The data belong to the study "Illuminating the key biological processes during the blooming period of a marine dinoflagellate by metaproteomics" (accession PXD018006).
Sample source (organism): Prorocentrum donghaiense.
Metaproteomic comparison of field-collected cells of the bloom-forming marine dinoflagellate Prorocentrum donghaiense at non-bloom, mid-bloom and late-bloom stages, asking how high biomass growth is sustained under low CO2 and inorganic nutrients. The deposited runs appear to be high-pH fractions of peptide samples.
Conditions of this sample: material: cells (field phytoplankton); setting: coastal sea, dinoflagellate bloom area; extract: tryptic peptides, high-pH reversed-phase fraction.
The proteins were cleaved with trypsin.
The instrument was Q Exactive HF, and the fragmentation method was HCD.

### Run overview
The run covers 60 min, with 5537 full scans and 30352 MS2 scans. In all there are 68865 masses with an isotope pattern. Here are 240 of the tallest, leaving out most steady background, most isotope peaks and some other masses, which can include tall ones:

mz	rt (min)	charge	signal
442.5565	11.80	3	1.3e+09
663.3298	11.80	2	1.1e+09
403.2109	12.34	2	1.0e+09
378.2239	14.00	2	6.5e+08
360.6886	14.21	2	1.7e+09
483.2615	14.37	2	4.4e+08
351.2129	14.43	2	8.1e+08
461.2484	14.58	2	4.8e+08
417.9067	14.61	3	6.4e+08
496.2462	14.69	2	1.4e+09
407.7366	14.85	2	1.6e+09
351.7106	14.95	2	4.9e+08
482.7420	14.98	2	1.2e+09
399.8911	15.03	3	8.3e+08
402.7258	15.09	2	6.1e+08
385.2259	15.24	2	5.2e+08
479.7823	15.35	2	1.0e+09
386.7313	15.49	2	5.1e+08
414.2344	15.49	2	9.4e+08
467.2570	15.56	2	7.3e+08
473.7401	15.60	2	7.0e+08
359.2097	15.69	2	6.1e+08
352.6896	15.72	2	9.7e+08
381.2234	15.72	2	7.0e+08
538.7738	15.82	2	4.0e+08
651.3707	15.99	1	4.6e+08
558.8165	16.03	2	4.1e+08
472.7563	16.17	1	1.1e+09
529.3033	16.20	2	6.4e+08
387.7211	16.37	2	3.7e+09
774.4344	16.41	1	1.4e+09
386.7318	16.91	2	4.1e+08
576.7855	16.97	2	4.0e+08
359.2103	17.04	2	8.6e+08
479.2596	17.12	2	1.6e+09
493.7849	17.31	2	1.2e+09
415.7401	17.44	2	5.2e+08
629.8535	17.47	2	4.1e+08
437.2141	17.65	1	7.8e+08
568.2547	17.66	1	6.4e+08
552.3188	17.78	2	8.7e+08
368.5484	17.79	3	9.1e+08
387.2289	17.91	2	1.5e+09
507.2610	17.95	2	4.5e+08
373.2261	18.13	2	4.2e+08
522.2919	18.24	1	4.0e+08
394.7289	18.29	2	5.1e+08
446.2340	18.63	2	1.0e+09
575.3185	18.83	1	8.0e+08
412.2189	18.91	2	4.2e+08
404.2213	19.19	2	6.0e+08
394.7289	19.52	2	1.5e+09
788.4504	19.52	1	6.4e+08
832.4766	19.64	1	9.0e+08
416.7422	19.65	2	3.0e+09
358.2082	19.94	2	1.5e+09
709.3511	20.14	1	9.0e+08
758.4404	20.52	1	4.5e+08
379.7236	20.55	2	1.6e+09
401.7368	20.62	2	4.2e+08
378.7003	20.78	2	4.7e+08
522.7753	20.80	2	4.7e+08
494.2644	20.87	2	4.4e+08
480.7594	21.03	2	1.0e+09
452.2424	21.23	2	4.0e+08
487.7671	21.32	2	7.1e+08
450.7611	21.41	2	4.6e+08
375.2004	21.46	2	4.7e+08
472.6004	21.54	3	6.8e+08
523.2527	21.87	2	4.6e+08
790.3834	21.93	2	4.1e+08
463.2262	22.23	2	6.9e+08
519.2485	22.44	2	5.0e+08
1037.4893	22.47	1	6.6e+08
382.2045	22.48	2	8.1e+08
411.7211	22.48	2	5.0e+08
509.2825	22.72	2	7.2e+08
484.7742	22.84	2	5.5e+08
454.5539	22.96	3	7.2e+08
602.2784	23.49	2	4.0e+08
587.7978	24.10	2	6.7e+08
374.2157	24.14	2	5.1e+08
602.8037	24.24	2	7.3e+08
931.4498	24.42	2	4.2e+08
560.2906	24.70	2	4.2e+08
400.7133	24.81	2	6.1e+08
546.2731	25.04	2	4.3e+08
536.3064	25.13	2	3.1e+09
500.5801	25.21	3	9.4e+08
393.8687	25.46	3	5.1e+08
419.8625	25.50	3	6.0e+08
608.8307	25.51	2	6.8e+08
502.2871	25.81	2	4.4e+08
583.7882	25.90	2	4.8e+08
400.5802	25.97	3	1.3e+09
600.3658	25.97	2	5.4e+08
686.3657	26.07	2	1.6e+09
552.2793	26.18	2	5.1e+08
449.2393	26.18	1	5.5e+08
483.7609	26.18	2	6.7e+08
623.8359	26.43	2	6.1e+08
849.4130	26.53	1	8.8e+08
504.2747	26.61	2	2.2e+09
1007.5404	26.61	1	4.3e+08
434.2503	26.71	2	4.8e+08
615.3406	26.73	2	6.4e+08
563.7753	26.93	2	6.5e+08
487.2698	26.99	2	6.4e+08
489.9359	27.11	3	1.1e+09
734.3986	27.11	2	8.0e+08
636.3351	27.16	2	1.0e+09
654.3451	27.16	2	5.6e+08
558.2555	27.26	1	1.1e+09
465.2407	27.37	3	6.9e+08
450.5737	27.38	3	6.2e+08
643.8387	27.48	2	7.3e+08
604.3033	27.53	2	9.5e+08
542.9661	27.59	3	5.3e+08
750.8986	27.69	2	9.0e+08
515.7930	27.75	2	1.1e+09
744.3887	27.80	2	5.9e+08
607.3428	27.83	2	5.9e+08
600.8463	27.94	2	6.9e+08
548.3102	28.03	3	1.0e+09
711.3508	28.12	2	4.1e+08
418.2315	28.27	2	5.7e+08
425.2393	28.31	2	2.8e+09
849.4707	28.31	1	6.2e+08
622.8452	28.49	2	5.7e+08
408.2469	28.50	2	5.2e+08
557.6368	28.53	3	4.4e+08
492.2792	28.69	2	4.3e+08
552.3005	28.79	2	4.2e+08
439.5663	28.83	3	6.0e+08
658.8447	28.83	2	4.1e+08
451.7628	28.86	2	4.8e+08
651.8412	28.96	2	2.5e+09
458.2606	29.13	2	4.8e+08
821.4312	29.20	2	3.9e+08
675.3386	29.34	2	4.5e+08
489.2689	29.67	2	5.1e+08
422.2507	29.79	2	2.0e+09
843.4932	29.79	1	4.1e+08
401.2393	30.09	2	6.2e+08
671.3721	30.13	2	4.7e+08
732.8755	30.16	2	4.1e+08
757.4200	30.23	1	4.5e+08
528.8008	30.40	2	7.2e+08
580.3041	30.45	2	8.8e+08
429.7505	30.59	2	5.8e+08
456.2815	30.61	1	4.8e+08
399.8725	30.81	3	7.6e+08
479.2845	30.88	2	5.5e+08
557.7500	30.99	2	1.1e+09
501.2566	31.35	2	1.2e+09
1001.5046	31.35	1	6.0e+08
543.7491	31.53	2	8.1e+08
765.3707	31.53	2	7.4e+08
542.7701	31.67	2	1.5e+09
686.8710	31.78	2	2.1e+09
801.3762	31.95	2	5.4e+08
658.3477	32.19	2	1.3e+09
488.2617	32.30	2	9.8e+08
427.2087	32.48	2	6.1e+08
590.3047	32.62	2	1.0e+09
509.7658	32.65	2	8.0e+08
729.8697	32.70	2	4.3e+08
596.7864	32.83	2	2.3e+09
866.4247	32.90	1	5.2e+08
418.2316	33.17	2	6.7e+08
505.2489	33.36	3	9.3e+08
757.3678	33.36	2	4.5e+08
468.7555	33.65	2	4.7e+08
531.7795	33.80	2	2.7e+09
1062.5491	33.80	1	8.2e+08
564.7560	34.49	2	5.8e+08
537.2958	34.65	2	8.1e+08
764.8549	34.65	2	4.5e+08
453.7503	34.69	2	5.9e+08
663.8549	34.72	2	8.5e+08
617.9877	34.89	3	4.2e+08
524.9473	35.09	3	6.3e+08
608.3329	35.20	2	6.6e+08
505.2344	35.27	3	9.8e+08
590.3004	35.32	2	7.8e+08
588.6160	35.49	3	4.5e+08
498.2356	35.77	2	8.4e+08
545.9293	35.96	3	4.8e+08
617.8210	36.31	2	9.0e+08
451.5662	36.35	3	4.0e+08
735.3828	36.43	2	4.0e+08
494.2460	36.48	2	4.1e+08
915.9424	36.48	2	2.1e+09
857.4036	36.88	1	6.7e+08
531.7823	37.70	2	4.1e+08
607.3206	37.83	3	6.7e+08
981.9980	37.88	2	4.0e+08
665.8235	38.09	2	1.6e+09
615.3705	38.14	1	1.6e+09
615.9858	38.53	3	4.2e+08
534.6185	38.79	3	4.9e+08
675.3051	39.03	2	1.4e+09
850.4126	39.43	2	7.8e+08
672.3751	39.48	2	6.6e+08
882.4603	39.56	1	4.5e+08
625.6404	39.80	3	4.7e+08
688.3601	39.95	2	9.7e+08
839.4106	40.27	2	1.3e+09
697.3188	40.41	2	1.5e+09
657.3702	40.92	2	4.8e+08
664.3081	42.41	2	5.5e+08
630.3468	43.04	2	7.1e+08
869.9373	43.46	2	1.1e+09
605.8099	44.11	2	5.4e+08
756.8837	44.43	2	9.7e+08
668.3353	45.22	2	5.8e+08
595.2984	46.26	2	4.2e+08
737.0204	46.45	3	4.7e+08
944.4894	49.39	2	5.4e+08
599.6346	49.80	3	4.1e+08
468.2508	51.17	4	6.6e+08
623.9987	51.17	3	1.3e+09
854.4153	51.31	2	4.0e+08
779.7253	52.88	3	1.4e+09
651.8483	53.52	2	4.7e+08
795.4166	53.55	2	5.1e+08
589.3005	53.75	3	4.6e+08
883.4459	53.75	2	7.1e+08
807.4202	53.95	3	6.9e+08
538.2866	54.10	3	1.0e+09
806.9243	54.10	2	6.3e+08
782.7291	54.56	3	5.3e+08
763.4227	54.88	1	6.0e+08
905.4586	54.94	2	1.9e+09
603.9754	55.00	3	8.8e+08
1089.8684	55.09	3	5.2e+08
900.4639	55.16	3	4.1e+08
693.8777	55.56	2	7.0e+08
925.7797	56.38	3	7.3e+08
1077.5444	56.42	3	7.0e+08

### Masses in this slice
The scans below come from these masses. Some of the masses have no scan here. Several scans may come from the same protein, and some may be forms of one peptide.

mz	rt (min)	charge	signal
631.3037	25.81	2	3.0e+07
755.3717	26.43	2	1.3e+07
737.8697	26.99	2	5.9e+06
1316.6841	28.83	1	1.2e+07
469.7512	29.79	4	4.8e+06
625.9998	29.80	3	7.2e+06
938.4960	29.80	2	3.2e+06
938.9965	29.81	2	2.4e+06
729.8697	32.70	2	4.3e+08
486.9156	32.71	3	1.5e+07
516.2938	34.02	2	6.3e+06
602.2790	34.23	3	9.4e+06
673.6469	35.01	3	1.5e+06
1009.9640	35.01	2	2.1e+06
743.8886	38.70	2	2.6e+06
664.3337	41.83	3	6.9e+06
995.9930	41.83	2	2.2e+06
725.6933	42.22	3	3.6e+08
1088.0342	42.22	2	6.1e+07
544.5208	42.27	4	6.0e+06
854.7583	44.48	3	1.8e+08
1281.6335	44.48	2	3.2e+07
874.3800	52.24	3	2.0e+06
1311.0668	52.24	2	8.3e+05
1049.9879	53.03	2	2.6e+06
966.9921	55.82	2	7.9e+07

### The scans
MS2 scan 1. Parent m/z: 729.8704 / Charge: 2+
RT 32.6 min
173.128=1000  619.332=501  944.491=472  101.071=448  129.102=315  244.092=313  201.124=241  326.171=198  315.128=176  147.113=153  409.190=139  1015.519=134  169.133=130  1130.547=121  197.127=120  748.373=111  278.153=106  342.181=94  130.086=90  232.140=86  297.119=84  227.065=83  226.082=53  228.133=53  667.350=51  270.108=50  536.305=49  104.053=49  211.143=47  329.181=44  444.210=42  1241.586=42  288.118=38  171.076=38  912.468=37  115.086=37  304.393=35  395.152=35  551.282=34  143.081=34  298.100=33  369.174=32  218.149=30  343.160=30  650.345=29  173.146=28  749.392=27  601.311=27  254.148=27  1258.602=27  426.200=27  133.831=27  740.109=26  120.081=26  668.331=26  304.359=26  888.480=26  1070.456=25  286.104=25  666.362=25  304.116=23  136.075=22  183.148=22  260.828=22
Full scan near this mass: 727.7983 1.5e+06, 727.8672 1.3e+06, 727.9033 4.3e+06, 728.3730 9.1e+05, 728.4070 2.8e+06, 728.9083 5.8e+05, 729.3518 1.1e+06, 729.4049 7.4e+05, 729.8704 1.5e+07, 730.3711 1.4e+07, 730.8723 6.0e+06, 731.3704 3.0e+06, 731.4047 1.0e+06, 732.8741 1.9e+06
Assignments: 147.11 (y1), 278.15 (y2), 409.19 (y3), 619.33 (y5), 748.37 (y6), 944.49 (y8), 1015.52 (y9), 1130.55 (y10), 1258.60 (y11), 201.12 (b2), 329.18 (b3), 444.21 (b4), 129.10 (y1-H2O), 130.09 (y1-NH3), 1241.59 (y11-NH3), 426.20 (b4-H2O), 173.13 (a2), 169.13 (int PV-CO), 183.15 (int PI-CO), 197.13 (int PV), 211.14 (int PI), 228.13 (int VQ), 244.09 (int QD), 315.13 (int QDA), 326.17 (int PVE), 342.18 (int PIM), 343.16 (int VQD), 536.31 (int PVEPI), 667.35 (int PVEPIM), 101.07 (imm(Q)), 104.05 (imm(M))
Interpretation: TVQDAPVEPIMMK (very high)

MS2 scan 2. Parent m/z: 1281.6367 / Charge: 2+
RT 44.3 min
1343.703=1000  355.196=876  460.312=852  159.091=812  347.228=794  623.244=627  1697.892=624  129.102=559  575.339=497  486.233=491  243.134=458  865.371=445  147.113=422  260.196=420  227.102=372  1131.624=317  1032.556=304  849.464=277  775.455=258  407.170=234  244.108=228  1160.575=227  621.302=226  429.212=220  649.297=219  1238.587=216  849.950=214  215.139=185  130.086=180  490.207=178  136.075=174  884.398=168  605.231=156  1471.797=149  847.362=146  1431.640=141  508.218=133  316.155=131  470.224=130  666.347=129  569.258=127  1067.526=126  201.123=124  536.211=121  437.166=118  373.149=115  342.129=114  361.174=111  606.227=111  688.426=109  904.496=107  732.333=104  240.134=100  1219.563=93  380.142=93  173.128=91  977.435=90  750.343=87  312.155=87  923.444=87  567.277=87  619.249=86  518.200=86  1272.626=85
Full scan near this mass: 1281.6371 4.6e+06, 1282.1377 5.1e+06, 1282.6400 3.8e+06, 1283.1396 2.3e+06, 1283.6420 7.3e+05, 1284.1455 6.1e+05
Assignments: 147.11 (y1), 260.20 (y2), 347.23 (y3), 460.31 (y4), 575.34 (y5), 688.43 (y6), 775.46 (y7), 904.50 (y8), 1032.56 (y10), 1131.62 (y11), 1471.80 (y14), 1697.89 (y16), 1067.53 (y20(2+)), 1160.58 (y21(2+)), 243.13 (b2), 429.21 (b3), 486.23 (b4), 649.30 (b5), 750.34 (b6), 865.37 (b7), 1431.64 (b12), 129.10 (y1-H2O), 130.09 (y1-NH3), 732.33 (b6-H2O), 847.36 (b7-H2O), 215.14 (a2), 621.30 (a5), 1272.63 (parent-H2O(2+)), 173.13 (int SI-CO), 201.12 (int SI), 227.10 (int PE), 244.11 (int WG), 342.13 (int DPE), 373.15 (int EWG), 380.14 (int YTD), 407.17 (int WGY), 437.17 (int GYTD), 470.22 (int ENP[+15.9949]L), 508.22 (int WGYT), 536.21 (int EWGY), 567.28 (int PENP[+15.9949]L), 666.35 (int PENP[+15.9949]LV), 136.08 (imm(Y)), 159.09 (imm(W))
Interpretation: IEWGYTDPENP[+15.9949]LVGAESIDLSLK (moderate)

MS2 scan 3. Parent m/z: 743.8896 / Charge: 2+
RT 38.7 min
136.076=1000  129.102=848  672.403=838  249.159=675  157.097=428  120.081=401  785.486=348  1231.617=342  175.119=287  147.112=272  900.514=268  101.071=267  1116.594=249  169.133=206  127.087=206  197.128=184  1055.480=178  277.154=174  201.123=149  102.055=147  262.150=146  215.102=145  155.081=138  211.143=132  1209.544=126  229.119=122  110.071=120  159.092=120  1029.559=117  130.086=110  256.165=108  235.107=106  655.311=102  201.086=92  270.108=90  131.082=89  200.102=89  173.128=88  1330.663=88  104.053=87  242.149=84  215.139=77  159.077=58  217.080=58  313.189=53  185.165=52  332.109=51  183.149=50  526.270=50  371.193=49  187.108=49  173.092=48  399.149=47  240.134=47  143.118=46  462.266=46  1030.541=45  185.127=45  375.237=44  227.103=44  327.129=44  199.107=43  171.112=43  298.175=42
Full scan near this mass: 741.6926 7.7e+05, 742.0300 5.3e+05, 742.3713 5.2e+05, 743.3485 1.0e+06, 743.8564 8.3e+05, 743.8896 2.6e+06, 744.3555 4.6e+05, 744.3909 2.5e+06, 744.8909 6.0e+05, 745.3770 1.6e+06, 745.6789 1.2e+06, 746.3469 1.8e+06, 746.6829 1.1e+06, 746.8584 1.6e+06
Assignments: nothing assigned
Interpretation: none found

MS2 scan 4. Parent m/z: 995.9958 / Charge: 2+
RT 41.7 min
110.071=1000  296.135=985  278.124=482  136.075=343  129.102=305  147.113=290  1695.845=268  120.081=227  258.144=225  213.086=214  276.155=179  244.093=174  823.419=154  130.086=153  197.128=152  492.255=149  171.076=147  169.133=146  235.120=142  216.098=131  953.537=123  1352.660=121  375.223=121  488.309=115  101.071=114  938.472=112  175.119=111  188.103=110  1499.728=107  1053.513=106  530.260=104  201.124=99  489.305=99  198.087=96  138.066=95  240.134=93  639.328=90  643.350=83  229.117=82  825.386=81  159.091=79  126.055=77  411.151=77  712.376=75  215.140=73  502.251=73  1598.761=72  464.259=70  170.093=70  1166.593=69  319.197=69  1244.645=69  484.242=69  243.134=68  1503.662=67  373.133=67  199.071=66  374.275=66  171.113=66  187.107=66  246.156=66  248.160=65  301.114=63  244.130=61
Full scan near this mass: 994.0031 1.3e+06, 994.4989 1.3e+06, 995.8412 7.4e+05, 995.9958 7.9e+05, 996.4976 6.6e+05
Assignments: 147.11 (y1), 276.16 (y2), 375.22 (y3), 488.31 (y4), 823.42 (y7), 1053.51 (y9), 1166.59 (y10), 1352.66 (y12), 1499.73 (y13), 1695.85 (y15), 296.14 (b3), 492.26 (b5), 639.33 (b6), 825.39 (b8), 938.47 (b9), 1503.66 (b14), 129.10 (y1-H2O), 130.09 (y1-NH3), 258.14 (y2-H2O), 278.12 (b3-H2O), 464.26 (a5), 169.13 (int PV-CO), 197.13 (int PV), 201.12 (int DL-CO), 215.14 (int IT), 229.12 (int DL), 235.12 (int HP), 243.13 (int EI), 530.26 (int PVFGE), 110.07 (imm(H)), 120.08 (imm(F)), 136.08 (imm(Y))
Interpretation: SAHPVFGEITEGYDLVEK (very high)

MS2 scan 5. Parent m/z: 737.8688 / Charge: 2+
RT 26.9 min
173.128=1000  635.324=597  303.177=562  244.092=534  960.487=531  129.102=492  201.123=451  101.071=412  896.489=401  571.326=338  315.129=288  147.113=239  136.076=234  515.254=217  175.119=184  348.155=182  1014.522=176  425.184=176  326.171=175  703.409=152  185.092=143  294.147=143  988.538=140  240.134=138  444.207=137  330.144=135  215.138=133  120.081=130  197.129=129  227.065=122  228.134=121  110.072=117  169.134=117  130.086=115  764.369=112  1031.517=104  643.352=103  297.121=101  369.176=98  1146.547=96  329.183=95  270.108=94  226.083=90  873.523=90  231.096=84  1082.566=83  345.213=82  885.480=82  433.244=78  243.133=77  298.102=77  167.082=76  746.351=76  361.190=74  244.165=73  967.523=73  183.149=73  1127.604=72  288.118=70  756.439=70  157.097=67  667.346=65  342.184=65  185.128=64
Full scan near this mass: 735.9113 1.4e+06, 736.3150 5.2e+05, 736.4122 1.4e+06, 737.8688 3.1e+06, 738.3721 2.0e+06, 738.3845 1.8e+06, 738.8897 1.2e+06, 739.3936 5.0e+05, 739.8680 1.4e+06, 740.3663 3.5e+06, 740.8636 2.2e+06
Against scan 1, this peptide measures about 16.00 Da heavier. Shared peaks include scan 1's b2, b3, b4 and y1. Moved by the same mass: that scan's y2 to 294.15, y3 to 425.18, y5 to 635.32, y6 to 764.37, y8 to 960.49.
Assignments: 147.11 (y1), 294.15 (y2), 425.18 (y3), 635.32 (y5), 764.37 (y6), 960.49 (y8), 1031.52 (y9), 1146.55 (y10), 201.12 (b2), 329.18 (b3), 444.21 (b4), 515.25 (b5), 129.10 (y1-H2O), 130.09 (y1-NH3), 361.19 (y3-CH4SO), 571.33 (y5-CH4SO), 746.35 (y6-H2O), 896.49 (y8-CH4SO), 967.52 (y9-CH4SO), 173.13 (a2), 315.13 (int QDA), 326.17 (int PVE), 342.18 (int PIM), 667.35 (int PVEPIM), 101.07 (imm(Q))
Interpretation: TVQDAPVEPIMM[+15.9949]K (high)

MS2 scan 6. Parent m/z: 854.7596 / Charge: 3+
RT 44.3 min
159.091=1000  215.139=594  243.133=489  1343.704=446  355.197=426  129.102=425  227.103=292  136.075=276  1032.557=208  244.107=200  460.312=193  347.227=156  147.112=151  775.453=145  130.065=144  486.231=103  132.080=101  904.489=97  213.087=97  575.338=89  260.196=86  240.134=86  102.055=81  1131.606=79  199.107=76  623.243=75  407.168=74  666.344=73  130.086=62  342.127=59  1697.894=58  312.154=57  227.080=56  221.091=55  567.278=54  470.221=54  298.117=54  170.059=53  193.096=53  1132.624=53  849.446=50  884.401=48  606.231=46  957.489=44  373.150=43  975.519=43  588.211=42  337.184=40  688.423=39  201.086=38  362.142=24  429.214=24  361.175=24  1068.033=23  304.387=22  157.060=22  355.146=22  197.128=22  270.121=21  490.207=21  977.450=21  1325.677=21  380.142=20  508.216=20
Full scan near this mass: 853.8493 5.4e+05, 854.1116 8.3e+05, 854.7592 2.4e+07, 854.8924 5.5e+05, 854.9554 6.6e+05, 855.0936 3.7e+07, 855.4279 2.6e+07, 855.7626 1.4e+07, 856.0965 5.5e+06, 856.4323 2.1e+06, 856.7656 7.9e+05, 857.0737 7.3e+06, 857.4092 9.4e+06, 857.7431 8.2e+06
Assignments: 147.11 (y1), 260.20 (y2), 347.23 (y3), 460.31 (y4), 575.34 (y5), 688.42 (y6), 775.45 (y7), 904.49 (y8), 975.52 (y9), 1032.56 (y10), 1131.61 (y11), 1697.89 (y16), 849.45 (y16(2+)), 957.49 (y18(2+)), 243.13 (b2), 429.21 (b3), 486.23 (b4), 129.10 (y1-H2O), 130.09 (y1-NH3), 215.14 (a2), 193.10 (int GY-CO), 199.11 (int PE-CO), 201.09 (int AE), 213.09 (int DP), 221.09 (int GY), 227.10 (int PE), 244.11 (int WG), 342.13 (int DPE), 373.15 (int EWG), 380.14 (int YTD), 407.17 (int WGY), 470.22 (int ENP[+15.9949]L), 508.22 (int WGYT), 567.28 (int PENP[+15.9949]L), 666.34 (int PENP[+15.9949]LV), 102.06 (imm(E)), 136.08 (imm(Y)), 159.09 (imm(W))
Interpretation: IEWGYTDPENP[+15.9949]LVGAESIDLSLK (very low) or IEWGYTDP[+15.9949]ENPLVGAESIDLSLK (very low)

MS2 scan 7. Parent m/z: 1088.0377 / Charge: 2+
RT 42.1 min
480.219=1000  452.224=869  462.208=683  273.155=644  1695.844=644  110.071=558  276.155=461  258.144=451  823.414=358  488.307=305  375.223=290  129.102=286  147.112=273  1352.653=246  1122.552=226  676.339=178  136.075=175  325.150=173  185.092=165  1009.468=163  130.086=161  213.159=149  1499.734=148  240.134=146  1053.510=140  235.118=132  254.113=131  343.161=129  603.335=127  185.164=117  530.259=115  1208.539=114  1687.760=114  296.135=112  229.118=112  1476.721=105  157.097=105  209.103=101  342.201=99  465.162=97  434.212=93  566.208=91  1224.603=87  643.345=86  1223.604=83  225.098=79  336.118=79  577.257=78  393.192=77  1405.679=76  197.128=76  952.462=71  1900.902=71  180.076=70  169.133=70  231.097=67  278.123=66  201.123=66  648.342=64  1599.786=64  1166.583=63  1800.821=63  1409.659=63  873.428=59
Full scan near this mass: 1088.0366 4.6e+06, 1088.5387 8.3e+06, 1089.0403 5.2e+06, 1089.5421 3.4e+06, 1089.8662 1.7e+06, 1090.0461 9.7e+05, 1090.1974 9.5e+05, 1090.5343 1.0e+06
Compared with scan 4, this peptide measures about 184.08 Da heavier. Recurring here: that scan's y1, y2, y3, y4, y9, y10, y13 and y15. Moved by the same mass: scan 4's b3 to 480.22 (b5 here), b5 to 676.34 (b7 here), b6 to 823.41 (b8 here), b8 to 1009.47 (b10 here), b9 to 1122.55 (b11 here).
Assignments: 147.11 (y1), 276.16 (y2), 375.22 (y3), 488.31 (y4), 603.34 (y5), 952.46 (y8), 1053.51 (y9), 1166.58 (y10), 1499.73 (y13), 1695.84 (y15), 185.09 (b2), 343.16 (b4), 480.22 (b5), 676.34 (b7), 823.41 (b8), 1009.47 (b10), 1122.55 (b11), 1223.60 (b12), 1352.65 (b13), 1409.66 (b14), 1687.76 (b16), 1800.82 (b17), 129.10 (y1-H2O), 130.09 (y1-NH3), 258.14 (y2-H2O), 254.11 (b3-H2O), 325.15 (b4-H2O), 462.21 (b5-H2O), 157.10 (a2), 452.22 (a5), 648.34 (a7), 169.13 (int PV-CO), 185.16 (int LV-CO), 197.13 (int PV), 201.12 (int DL-CO), 209.10 (int AH), 213.16 (int LV), 229.12 (int DL), 231.10 (int TE), 235.12 (int HP), 278.12 (int SAH-H2O), 296.14 (int SAH), 336.12 (int GYD), 342.20 (int LVE), 465.16 (int EGYD), 530.26 (int PVFGE), 643.35 (int PVFGEI), 110.07 (imm(H)), 136.08 (imm(Y)), 1224.60 (b12 isotope)
Interpretation: SPSAHPVFGEITEGYDLVEK (very high)

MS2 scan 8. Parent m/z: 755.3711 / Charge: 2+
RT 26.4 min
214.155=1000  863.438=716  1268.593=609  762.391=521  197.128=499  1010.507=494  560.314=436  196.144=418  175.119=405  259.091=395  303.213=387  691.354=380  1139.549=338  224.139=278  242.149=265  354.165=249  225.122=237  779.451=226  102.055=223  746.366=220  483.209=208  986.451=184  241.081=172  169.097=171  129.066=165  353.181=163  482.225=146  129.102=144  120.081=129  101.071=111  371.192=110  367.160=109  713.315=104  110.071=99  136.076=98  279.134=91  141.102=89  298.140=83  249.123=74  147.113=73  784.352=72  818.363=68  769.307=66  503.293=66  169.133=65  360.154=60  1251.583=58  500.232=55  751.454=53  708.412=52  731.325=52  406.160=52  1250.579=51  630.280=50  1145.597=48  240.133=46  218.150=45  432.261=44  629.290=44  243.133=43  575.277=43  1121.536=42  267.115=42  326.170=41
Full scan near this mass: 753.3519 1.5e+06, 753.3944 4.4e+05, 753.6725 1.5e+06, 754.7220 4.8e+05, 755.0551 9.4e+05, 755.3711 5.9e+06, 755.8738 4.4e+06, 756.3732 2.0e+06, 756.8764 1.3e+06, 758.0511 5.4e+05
Assignments: nothing assigned
Interpretation: not identified

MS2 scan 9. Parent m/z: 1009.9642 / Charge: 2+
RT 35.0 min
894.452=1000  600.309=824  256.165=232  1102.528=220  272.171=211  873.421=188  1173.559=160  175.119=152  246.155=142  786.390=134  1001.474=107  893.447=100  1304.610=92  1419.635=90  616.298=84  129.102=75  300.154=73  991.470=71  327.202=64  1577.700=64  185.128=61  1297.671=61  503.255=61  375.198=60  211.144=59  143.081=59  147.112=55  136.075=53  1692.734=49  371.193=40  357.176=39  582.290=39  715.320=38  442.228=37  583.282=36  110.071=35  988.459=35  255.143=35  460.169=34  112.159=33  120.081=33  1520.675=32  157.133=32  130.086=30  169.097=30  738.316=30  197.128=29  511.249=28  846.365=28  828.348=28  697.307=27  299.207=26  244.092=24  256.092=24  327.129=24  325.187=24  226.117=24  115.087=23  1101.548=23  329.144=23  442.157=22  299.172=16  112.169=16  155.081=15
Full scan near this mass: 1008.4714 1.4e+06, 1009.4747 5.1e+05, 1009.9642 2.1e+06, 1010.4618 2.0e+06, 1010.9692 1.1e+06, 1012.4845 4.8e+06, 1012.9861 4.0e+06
Assignments: 175.12 (y1), 246.16 (y2), 375.20 (y3), 503.26 (y5), 786.39 (y7), 873.42 (y8), 1001.47 (y9), 1102.53 (y10), 1173.56 (y11), 1304.61 (y12), 1520.68 (y14), 1577.70 (y15), 1692.73 (y16), 143.08 (b2), 256.17 (b3), 327.20 (b4), 442.23 (b5), 715.32 (b8), 846.37 (b9), 1419.64 (b14), 583.28 (y6-NH3), 582.29 (b7-H2O), 697.31 (b8-H2O), 828.35 (b9-H2O), 115.09 (a2), 299.21 (a4), 155.08 (int PG), 157.13 (int AL-CO), 185.13 (int AL), 226.12 (int PGA), 244.09 (int ADG), 300.15 (int LAD), 329.14 (int GAEA), 357.18 (int LADG), 371.19 (int ALAD)
Interpretation: AALADGTDMATQSWPGAEAR (very high)

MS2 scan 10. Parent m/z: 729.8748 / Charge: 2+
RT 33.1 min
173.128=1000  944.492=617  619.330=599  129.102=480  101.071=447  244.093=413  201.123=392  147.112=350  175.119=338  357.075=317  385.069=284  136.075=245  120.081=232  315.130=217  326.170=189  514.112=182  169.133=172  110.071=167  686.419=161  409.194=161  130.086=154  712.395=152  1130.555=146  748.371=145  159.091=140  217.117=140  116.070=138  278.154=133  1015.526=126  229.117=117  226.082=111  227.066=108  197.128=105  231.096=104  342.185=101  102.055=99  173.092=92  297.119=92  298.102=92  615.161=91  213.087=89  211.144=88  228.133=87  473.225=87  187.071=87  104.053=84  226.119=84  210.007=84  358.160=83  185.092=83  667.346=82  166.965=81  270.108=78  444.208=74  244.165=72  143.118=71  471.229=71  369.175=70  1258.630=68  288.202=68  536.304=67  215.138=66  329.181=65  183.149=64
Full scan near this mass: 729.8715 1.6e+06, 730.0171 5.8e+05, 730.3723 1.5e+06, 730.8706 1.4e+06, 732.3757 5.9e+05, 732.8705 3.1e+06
Same precursor as scan 1. The peaks in common include scan 1's y1, y2, y3, y5, y6, y8, y9 and y10.
Assignments: 147.11 (y1), 278.15 (y2), 409.19 (y3), 619.33 (y5), 748.37 (y6), 944.49 (y8), 1015.53 (y9), 1130.56 (y10), 201.12 (b2), 329.18 (b3), 444.21 (b4), 129.10 (y1-H2O), 130.09 (y1-NH3), 173.13 (a2), 315.13 (int QDA), 326.17 (int PVE), 342.19 (int PIM), 471.23 (int EPIM), 473.23 (int PIMM), 536.30 (int PVEPI), 667.35 (int PVEPIM), 101.07 (imm(Q)), 102.06 (imm(E)), 104.05 (imm(M))
Interpretation: TVQDAPVEPIMMK (high)

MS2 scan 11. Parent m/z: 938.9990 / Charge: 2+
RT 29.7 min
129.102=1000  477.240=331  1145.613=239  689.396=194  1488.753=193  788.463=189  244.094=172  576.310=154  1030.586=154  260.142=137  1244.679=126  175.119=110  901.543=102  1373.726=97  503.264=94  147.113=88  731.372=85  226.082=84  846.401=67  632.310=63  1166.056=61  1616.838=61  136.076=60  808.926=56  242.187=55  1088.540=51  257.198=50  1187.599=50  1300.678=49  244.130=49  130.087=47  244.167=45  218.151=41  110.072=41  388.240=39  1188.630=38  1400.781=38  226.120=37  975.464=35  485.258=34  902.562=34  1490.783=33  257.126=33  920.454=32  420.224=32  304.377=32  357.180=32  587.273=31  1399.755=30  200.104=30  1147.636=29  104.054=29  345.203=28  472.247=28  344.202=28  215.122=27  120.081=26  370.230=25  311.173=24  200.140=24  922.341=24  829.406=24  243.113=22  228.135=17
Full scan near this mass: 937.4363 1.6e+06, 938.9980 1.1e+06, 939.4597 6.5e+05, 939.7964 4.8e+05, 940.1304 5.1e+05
Assignments: 175.12 (y1), 420.22 (y4), 477.24 (y5), 576.31 (y6), 689.40 (y7), 788.46 (y8), 901.54 (y9), 1030.59 (y10), 1145.61 (y11), 1244.68 (y12), 1373.73 (y13), 1488.75 (y14), 1616.84 (y15), 808.93 (y15(2+)), 260.14 (b2), 388.24 (b3), 503.26 (b4), 632.31 (b5), 731.37 (b6), 846.40 (b7), 1088.54 (b9), 1187.60 (b10), 1300.68 (b11), 1399.76 (b12), 243.11 (b2-NH3), 370.23 (b3-H2O), 485.26 (b4-H2O), 244.13 (int KD), 257.20 (int KK), 104.05 (imm(M))
Interpretation: MKKDEVDEIVLVGGSTR picked at isotope +1 (very high)

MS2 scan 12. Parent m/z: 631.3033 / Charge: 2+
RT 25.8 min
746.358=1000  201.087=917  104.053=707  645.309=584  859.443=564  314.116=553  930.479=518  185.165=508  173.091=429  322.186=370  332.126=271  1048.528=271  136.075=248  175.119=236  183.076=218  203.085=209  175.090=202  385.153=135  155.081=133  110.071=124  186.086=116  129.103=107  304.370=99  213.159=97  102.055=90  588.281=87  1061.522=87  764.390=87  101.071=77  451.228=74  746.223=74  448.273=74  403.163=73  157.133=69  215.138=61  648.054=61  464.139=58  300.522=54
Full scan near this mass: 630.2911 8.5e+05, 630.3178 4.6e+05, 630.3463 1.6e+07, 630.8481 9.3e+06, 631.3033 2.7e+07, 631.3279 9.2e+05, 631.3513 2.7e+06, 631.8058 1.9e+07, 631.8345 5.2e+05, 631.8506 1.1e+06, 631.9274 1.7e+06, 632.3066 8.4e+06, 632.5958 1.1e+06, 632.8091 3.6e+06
Assignments: nothing assigned
Interpretation: no reliable match

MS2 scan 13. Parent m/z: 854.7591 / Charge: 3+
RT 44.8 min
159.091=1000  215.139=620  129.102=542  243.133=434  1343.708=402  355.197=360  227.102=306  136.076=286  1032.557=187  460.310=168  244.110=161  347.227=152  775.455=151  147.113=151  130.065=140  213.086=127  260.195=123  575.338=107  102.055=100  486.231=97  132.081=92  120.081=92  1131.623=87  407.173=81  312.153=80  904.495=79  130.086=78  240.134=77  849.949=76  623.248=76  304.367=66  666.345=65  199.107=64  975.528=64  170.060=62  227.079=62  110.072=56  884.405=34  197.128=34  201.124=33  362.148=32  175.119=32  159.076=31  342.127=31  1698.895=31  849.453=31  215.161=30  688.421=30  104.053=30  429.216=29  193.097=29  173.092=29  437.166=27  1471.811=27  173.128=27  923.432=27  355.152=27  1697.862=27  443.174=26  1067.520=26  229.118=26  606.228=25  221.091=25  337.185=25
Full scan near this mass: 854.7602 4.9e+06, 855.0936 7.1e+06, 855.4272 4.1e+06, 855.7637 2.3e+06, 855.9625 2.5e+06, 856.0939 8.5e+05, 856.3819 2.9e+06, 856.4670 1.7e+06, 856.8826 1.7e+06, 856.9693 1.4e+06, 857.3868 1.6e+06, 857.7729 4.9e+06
Assignments: 147.11 (y1), 260.20 (y2), 347.23 (y3), 460.31 (y4), 575.34 (y5), 688.42 (y6), 775.46 (y7), 904.50 (y8), 975.53 (y9), 1032.56 (y10), 1131.62 (y11), 1471.81 (y14), 1697.86 (y16), 849.45 (y16(2+)), 1067.52 (y20(2+)), 243.13 (b2), 429.22 (b3), 486.23 (b4), 129.10 (y1-H2O), 130.09 (y1-NH3), 215.14 (a2), 173.13 (int SI-CO), 193.10 (int GY-CO), 199.11 (int PE-CO), 201.12 (int SI), 213.09 (int DP), 221.09 (int GY), 227.10 (int PE), 229.12 (int ID), 342.13 (int DPE), 407.17 (int WGY), 437.17 (int GYTD), 443.17 (int TDPE), 666.35 (int PENP[+15.9949]LV), 102.06 (imm(E)), 136.08 (imm(Y)), 159.09 (imm(W))
Interpretation: IEWGYTDPENP[+15.9949]LVGAESIDLSLK (low) or IEWGYTDP[+15.9949]ENPLVGAESIDLSLK (very low)

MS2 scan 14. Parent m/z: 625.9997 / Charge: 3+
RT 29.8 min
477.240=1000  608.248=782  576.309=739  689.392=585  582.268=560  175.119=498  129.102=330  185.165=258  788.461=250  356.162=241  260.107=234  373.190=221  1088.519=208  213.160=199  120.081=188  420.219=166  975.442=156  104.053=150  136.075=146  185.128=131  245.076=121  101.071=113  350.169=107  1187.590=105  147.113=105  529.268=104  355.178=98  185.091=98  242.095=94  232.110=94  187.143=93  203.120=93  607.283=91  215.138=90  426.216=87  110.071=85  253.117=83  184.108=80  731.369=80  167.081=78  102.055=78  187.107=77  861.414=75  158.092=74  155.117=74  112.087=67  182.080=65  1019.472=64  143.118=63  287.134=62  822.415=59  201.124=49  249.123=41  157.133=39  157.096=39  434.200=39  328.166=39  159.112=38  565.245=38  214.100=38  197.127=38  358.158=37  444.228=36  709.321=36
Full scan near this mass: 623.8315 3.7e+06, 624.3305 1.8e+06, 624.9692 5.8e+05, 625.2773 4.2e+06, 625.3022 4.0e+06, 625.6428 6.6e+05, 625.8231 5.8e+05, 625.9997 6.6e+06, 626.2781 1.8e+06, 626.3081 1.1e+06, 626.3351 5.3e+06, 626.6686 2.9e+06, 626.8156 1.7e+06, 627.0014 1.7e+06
Assignments: 175.12 (y1), 420.22 (y4), 477.24 (y5), 576.31 (y6), 689.39 (y7), 788.46 (y8), 731.37 (b6), 975.44 (b8), 1088.52 (b9), 1187.59 (b10), 158.09 (y1-NH3), 358.16 (int DEI), 102.06 (imm(E)), 104.05 (imm(M)), 112.09 (imm(R-NH3))
Interpretation: MKKDEVDEIVLVGGSTR (very high)

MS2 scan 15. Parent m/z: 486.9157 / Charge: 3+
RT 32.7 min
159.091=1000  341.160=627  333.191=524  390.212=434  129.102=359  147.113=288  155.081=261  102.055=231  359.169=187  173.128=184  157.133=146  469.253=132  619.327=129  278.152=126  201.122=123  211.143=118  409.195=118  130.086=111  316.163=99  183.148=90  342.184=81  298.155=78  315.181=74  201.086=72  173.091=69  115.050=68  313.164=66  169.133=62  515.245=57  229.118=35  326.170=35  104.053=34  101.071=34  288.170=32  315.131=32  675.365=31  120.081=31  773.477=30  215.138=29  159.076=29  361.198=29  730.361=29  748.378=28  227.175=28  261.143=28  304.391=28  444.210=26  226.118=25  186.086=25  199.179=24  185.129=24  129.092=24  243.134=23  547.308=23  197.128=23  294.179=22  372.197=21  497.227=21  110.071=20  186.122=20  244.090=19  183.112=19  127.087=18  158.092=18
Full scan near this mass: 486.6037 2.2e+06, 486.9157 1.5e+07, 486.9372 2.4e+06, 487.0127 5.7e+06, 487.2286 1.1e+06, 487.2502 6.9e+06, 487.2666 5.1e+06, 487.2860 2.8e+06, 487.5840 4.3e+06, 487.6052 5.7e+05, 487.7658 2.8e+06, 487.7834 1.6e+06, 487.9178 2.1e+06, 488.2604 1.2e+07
The same neutral mass as scan 1, at another charge and at about the same time. Shared peaks include that scan's b2, b4, y1, y2, y3, y5 and y6.
Assignments: 147.11 (y1), 278.15 (y2), 409.20 (y3), 619.33 (y5), 748.38 (y6), 201.12 (b2), 444.21 (b4), 515.25 (b5), 129.10 (y1-H2O), 130.09 (y1-NH3), 730.36 (y6-H2O), 183.11 (b2-H2O), 497.23 (b5-H2O), 173.13 (a2), 101.07 (imm(Q)), 102.06 (imm(E)), 104.05 (imm(M))
Interpretation: TVQDAPVEPIMMK (very high)

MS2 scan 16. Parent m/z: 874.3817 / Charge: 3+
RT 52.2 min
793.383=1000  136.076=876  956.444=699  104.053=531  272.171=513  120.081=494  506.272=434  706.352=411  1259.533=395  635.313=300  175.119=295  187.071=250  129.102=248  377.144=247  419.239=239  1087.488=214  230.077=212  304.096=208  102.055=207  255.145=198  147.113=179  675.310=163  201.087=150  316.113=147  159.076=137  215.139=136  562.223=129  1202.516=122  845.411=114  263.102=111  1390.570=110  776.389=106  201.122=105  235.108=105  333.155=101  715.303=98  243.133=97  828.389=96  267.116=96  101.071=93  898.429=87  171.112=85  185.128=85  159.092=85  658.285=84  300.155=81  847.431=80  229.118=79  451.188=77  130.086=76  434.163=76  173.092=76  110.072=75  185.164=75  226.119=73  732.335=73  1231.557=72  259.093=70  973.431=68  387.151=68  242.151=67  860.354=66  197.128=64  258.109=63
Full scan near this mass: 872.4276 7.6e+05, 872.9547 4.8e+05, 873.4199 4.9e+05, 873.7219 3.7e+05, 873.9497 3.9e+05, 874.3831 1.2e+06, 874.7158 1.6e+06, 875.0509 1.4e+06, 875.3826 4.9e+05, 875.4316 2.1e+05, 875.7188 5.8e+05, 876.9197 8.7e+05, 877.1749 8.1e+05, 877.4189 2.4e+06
Assignments: 175.12 (y1), 272.17 (y2), 419.24 (y3), 506.27 (y4), 635.31 (y5), 706.35 (y6), 793.38 (y7), 956.44 (y8), 1087.49 (y9), 1202.52 (y10), 1259.53 (y11), 1390.57 (y12), 860.35 (y15(2+)), 230.08 (b2), 377.14 (b3), 434.16 (b4), 562.22 (b5), 675.31 (b6), 732.34 (b7), 845.41 (b8), 1231.56 (b12), 255.15 (y2-NH3), 658.29 (b6-NH3), 715.30 (b7-NH3), 828.39 (b8-NH3), 159.08 (int SA), 171.11 (int LG), 173.09 (int EA-CO), 187.07 (int GE), 201.09 (int EA), 235.11 (int SF), 242.15 (int QL), 259.09 (int EE), 263.10 (int DF), 300.16 (int LGE), 304.10 (int MGD), 316.11 (int GEE), 333.16 (int FGQ), 387.15 (int GEEA), 101.07 (imm(Q)), 102.06 (imm(E)), 104.05 (imm(M)), 120.08 (imm(F)), 136.08 (imm(Y))
Interpretation: NDFGQLGLGEEAMGDMYSAESFPR (very high)

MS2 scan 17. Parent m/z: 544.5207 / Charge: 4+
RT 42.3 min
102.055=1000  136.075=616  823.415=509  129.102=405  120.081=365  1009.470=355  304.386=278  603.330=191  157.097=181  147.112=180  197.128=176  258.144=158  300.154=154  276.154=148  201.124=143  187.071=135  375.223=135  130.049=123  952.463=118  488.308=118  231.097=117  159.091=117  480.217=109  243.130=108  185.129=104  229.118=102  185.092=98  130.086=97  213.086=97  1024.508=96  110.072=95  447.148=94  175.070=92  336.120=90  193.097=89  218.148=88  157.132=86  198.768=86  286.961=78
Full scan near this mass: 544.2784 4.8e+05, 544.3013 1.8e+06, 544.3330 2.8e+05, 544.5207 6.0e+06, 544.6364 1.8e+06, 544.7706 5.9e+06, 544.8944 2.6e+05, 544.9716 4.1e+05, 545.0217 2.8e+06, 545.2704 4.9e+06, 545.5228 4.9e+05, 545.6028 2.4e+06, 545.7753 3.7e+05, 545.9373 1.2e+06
Same neutral mass as scan 7, in a different charge state and at about the same time. The peaks in common include scan 7's b8, b10, y1, y2, y3, y4, y5 and y8.
Assignments: 147.11 (y1), 276.15 (y2), 375.22 (y3), 488.31 (y4), 603.33 (y5), 952.46 (y8), 185.09 (b2), 480.22 (b5), 823.42 (b8), 1009.47 (b10), 129.10 (y1-H2O), 130.09 (y1-NH3), 258.14 (y2-H2O), 157.10 (a2), 187.07 (int GE), 197.13 (int PV), 201.12 (int DL-CO), 213.09 (int TE-H2O), 229.12 (int DL), 231.10 (int TE), 300.15 (int GEI), 336.12 (int GYD), 102.06 (imm(E)), 110.07 (imm(H)), 120.08 (imm(F)), 136.08 (imm(Y))
Interpretation: SPSAHPVFGEITEGYDLVEK (very high)

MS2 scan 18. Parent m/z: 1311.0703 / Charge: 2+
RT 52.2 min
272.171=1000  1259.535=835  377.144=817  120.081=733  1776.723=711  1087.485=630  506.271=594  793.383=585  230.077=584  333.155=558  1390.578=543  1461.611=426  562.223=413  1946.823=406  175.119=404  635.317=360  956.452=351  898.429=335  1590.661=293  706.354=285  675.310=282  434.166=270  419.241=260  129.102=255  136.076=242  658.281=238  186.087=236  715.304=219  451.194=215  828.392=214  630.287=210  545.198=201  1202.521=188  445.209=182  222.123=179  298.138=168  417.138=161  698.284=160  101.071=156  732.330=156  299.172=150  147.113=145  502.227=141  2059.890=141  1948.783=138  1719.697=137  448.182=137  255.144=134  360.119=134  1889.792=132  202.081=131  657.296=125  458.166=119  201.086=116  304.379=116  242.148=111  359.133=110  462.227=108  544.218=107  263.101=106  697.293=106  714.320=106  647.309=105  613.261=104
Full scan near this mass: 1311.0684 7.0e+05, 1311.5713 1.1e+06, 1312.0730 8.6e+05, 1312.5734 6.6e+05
The same neutral mass as scan 16, at another charge and at about the same time. Shared peaks include that scan's y5, y6, y7, y8, y9, y10, y11 and y12.
Assignments: 175.12 (y1), 272.17 (y2), 419.24 (y3), 506.27 (y4), 635.32 (y5), 706.35 (y6), 793.38 (y7), 956.45 (y8), 1087.49 (y9), 1202.52 (y10), 1259.54 (y11), 1390.58 (y12), 1461.61 (y13), 1590.66 (y14), 1719.70 (y15), 1776.72 (y16), 1889.79 (y17), 1946.82 (y18), 2059.89 (y19), 230.08 (b2), 377.14 (b3), 434.17 (b4), 562.22 (b5), 675.31 (b6), 732.33 (b7), 255.14 (y2-NH3), 359.13 (b3-H2O), 360.12 (b3-NH3), 417.14 (b4-NH3), 544.22 (b5-H2O), 545.20 (b5-NH3), 657.30 (b6-H2O), 658.28 (b6-NH3), 714.32 (b7-H2O), 715.30 (b7-NH3), 828.39 (b8-NH3), 202.08 (a2), 647.31 (a6), 186.09 (int GQ), 201.09 (int EA), 242.15 (int QL), 263.10 (int DF), 299.17 (int GQL), 333.16 (int FGQ), 448.18 (int DFGQ), 101.07 (imm(Q)), 120.08 (imm(F)), 136.08 (imm(Y))
Interpretation: NDFGQLGLGEEAMGDMYSAESFPR (very high)

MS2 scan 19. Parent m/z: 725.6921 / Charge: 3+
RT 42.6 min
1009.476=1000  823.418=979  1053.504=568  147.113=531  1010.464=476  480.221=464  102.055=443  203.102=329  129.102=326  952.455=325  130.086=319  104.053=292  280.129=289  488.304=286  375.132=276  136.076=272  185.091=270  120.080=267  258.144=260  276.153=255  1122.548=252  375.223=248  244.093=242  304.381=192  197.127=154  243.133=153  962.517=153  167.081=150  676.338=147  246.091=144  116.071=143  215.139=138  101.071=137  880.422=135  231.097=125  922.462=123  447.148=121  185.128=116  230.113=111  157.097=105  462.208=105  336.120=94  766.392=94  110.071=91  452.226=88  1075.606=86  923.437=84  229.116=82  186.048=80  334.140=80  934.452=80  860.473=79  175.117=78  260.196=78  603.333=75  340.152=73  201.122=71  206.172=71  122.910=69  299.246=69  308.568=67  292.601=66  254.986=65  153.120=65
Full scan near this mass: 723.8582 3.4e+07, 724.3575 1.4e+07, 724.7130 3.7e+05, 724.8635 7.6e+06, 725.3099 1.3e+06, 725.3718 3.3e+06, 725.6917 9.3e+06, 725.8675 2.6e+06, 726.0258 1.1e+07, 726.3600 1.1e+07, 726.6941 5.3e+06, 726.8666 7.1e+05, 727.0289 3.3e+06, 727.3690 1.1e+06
Same neutral mass as scan 17, in a different charge state and at about the same time. Recurring here: that scan's b8, b10, y1, y2, y3, y4, y5 and y8.
Assignments: 147.11 (y1), 276.15 (y2), 375.22 (y3), 488.30 (y4), 603.33 (y5), 766.39 (y6), 952.46 (y8), 1053.50 (y9), 185.09 (b2), 480.22 (b5), 676.34 (b7), 823.42 (b8), 880.42 (b9), 1009.48 (b10), 1122.55 (b11), 129.10 (y1-H2O), 130.09 (y1-NH3), 258.14 (y2-H2O), 934.45 (y8-H2O), 167.08 (b2-H2O), 462.21 (b5-H2O), 280.13 (b6-H2O(2+)), 157.10 (a2), 452.23 (a5), 197.13 (int PV), 201.12 (int DL-CO), 203.10 (int TE-CO), 215.14 (int IT), 229.12 (int DL), 231.10 (int TE), 243.13 (int EI), 334.14 (int FGE), 336.12 (int GYD), 102.06 (imm(E)), 110.07 (imm(H)), 120.08 (imm(F)), 136.08 (imm(Y))
Interpretation: SPSAHPVFGEITEGYDLVEK (very high)

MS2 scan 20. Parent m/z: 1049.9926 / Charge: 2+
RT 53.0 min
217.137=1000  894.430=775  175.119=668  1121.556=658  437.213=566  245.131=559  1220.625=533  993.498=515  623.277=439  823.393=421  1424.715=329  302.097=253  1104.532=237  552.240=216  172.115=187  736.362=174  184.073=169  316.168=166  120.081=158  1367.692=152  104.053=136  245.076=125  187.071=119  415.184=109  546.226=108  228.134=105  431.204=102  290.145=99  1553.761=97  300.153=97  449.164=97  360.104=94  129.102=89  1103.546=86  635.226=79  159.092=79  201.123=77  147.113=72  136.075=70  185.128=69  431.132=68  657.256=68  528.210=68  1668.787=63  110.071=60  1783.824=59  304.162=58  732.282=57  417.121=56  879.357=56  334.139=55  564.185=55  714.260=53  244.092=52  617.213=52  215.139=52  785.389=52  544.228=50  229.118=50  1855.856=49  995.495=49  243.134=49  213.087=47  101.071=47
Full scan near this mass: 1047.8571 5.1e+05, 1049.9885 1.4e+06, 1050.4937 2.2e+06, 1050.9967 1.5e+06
Assignments: 175.12 (y1), 290.15 (y2), 437.21 (y3), 552.24 (y4), 623.28 (y5), 736.36 (y6), 823.39 (y7), 894.43 (y8), 993.50 (y9), 1121.56 (y10), 1220.63 (y11), 1367.69 (y12), 1424.72 (y13), 1553.76 (y14), 1668.79 (y15), 1783.82 (y16), 245.13 (b2), 316.17 (b3), 546.23 (b5), 732.28 (b7), 879.36 (b8), 1103.55 (y10-H2O), 1104.53 (y10-NH3), 528.21 (b5-H2O), 657.26 (b6-H2O), 217.14 (a2), 185.13 (int LA), 187.07 (int AD), 201.12 (int SI), 228.13 (int VQ), 245.08 (int DE), 300.15 (int LAD), 302.10 (int ADD), 334.14 (int EGF), 360.10 (int DDE), 415.18 (int LADD), 449.16 (int DEGF), 101.07 (imm(Q)), 104.05 (imm(M)), 120.08 (imm(F))
Interpretation: MLADDEGFVQVASIADFDR (very high)

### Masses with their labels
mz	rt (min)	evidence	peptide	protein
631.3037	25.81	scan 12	no label	-
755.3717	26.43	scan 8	no label	-
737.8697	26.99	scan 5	TVQDAPVEPIMM[+15.9949]K	Peptidyl-prolyl cis-trans isomerase (A0ABN9PGT9)
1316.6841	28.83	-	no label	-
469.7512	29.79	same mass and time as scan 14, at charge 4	MKKDEVDEIVLVGGSTR	Heat shock protein 70 (A0ABN9WJM5)
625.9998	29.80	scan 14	MKKDEVDEIVLVGGSTR	Heat shock protein 70 (A0ABN9WJM5)
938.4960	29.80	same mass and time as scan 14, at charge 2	MKKDEVDEIVLVGGSTR	Heat shock protein 70 (A0ABN9WJM5)
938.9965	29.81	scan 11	MKKDEVDEIVLVGGSTR picked at isotope +1	Heat shock protein 70 (A0ABN9WJM5)
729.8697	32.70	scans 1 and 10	TVQDAPVEPIMMK	Peptidyl-prolyl cis-trans isomerase (A0ABN9PGT9)
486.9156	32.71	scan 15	TVQDAPVEPIMMK	Peptidyl-prolyl cis-trans isomerase (A0ABN9PGT9)
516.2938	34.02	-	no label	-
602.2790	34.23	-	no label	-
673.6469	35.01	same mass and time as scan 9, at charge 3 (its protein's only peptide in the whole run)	AALADGTDMATQSWPGAEAR	Uncharacterized protein (A0ABN9S8F1) (rests on one peptide)
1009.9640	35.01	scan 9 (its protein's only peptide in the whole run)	AALADGTDMATQSWPGAEAR	Uncharacterized protein (A0ABN9S8F1) (rests on one peptide)
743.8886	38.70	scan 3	no label	-
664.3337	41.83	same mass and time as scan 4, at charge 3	SAHPVFGEITEGYDLVEK	Peptidyl-prolyl cis-trans isomerase (A0ABN9PGT9)
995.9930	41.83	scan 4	SAHPVFGEITEGYDLVEK	Peptidyl-prolyl cis-trans isomerase (A0ABN9PGT9)
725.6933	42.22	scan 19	SPSAHPVFGEITEGYDLVEK	Peptidyl-prolyl cis-trans isomerase (A0ABN9PGT9)
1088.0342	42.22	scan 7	SPSAHPVFGEITEGYDLVEK	Peptidyl-prolyl cis-trans isomerase (A0ABN9PGT9)
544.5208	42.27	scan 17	SPSAHPVFGEITEGYDLVEK	Peptidyl-prolyl cis-trans isomerase (A0ABN9PGT9)
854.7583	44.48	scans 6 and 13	IEWGYTDPENP[+15.9949]LVGAESIDLSLK (only a guess)	Uncharacterized protein (A0ABN9T397), if the peptide is right
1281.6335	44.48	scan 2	IEWGYTDPENP[+15.9949]LVGAESIDLSLK (uncertain)	Uncharacterized protein (A0ABN9T397), if the peptide is right
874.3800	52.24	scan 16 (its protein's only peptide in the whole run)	NDFGQLGLGEEAMGDMYSAESFPR	Uncharacterized protein (A0ABN9XHP9) (rests on one peptide)
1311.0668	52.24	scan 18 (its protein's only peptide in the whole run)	NDFGQLGLGEEAMGDMYSAESFPR	Uncharacterized protein (A0ABN9XHP9) (rests on one peptide)
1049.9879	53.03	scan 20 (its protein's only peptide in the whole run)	MLADDEGFVQVASIADFDR	HTH La-type RNA-binding domain-containing protein (A0ABN9Y524) (rests on one peptide)
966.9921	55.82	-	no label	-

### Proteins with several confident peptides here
- Scans 1, 4, 5, 7, 10, 15, 17 and 19: 3 peptides of Peptidyl-prolyl cis-trans isomerase (PCOR1329_LOCUS2838, A0ABN9PGT9, Prorocentrum cordatum). These scans cover residues 169-188 and 194-206 of its 213 residues.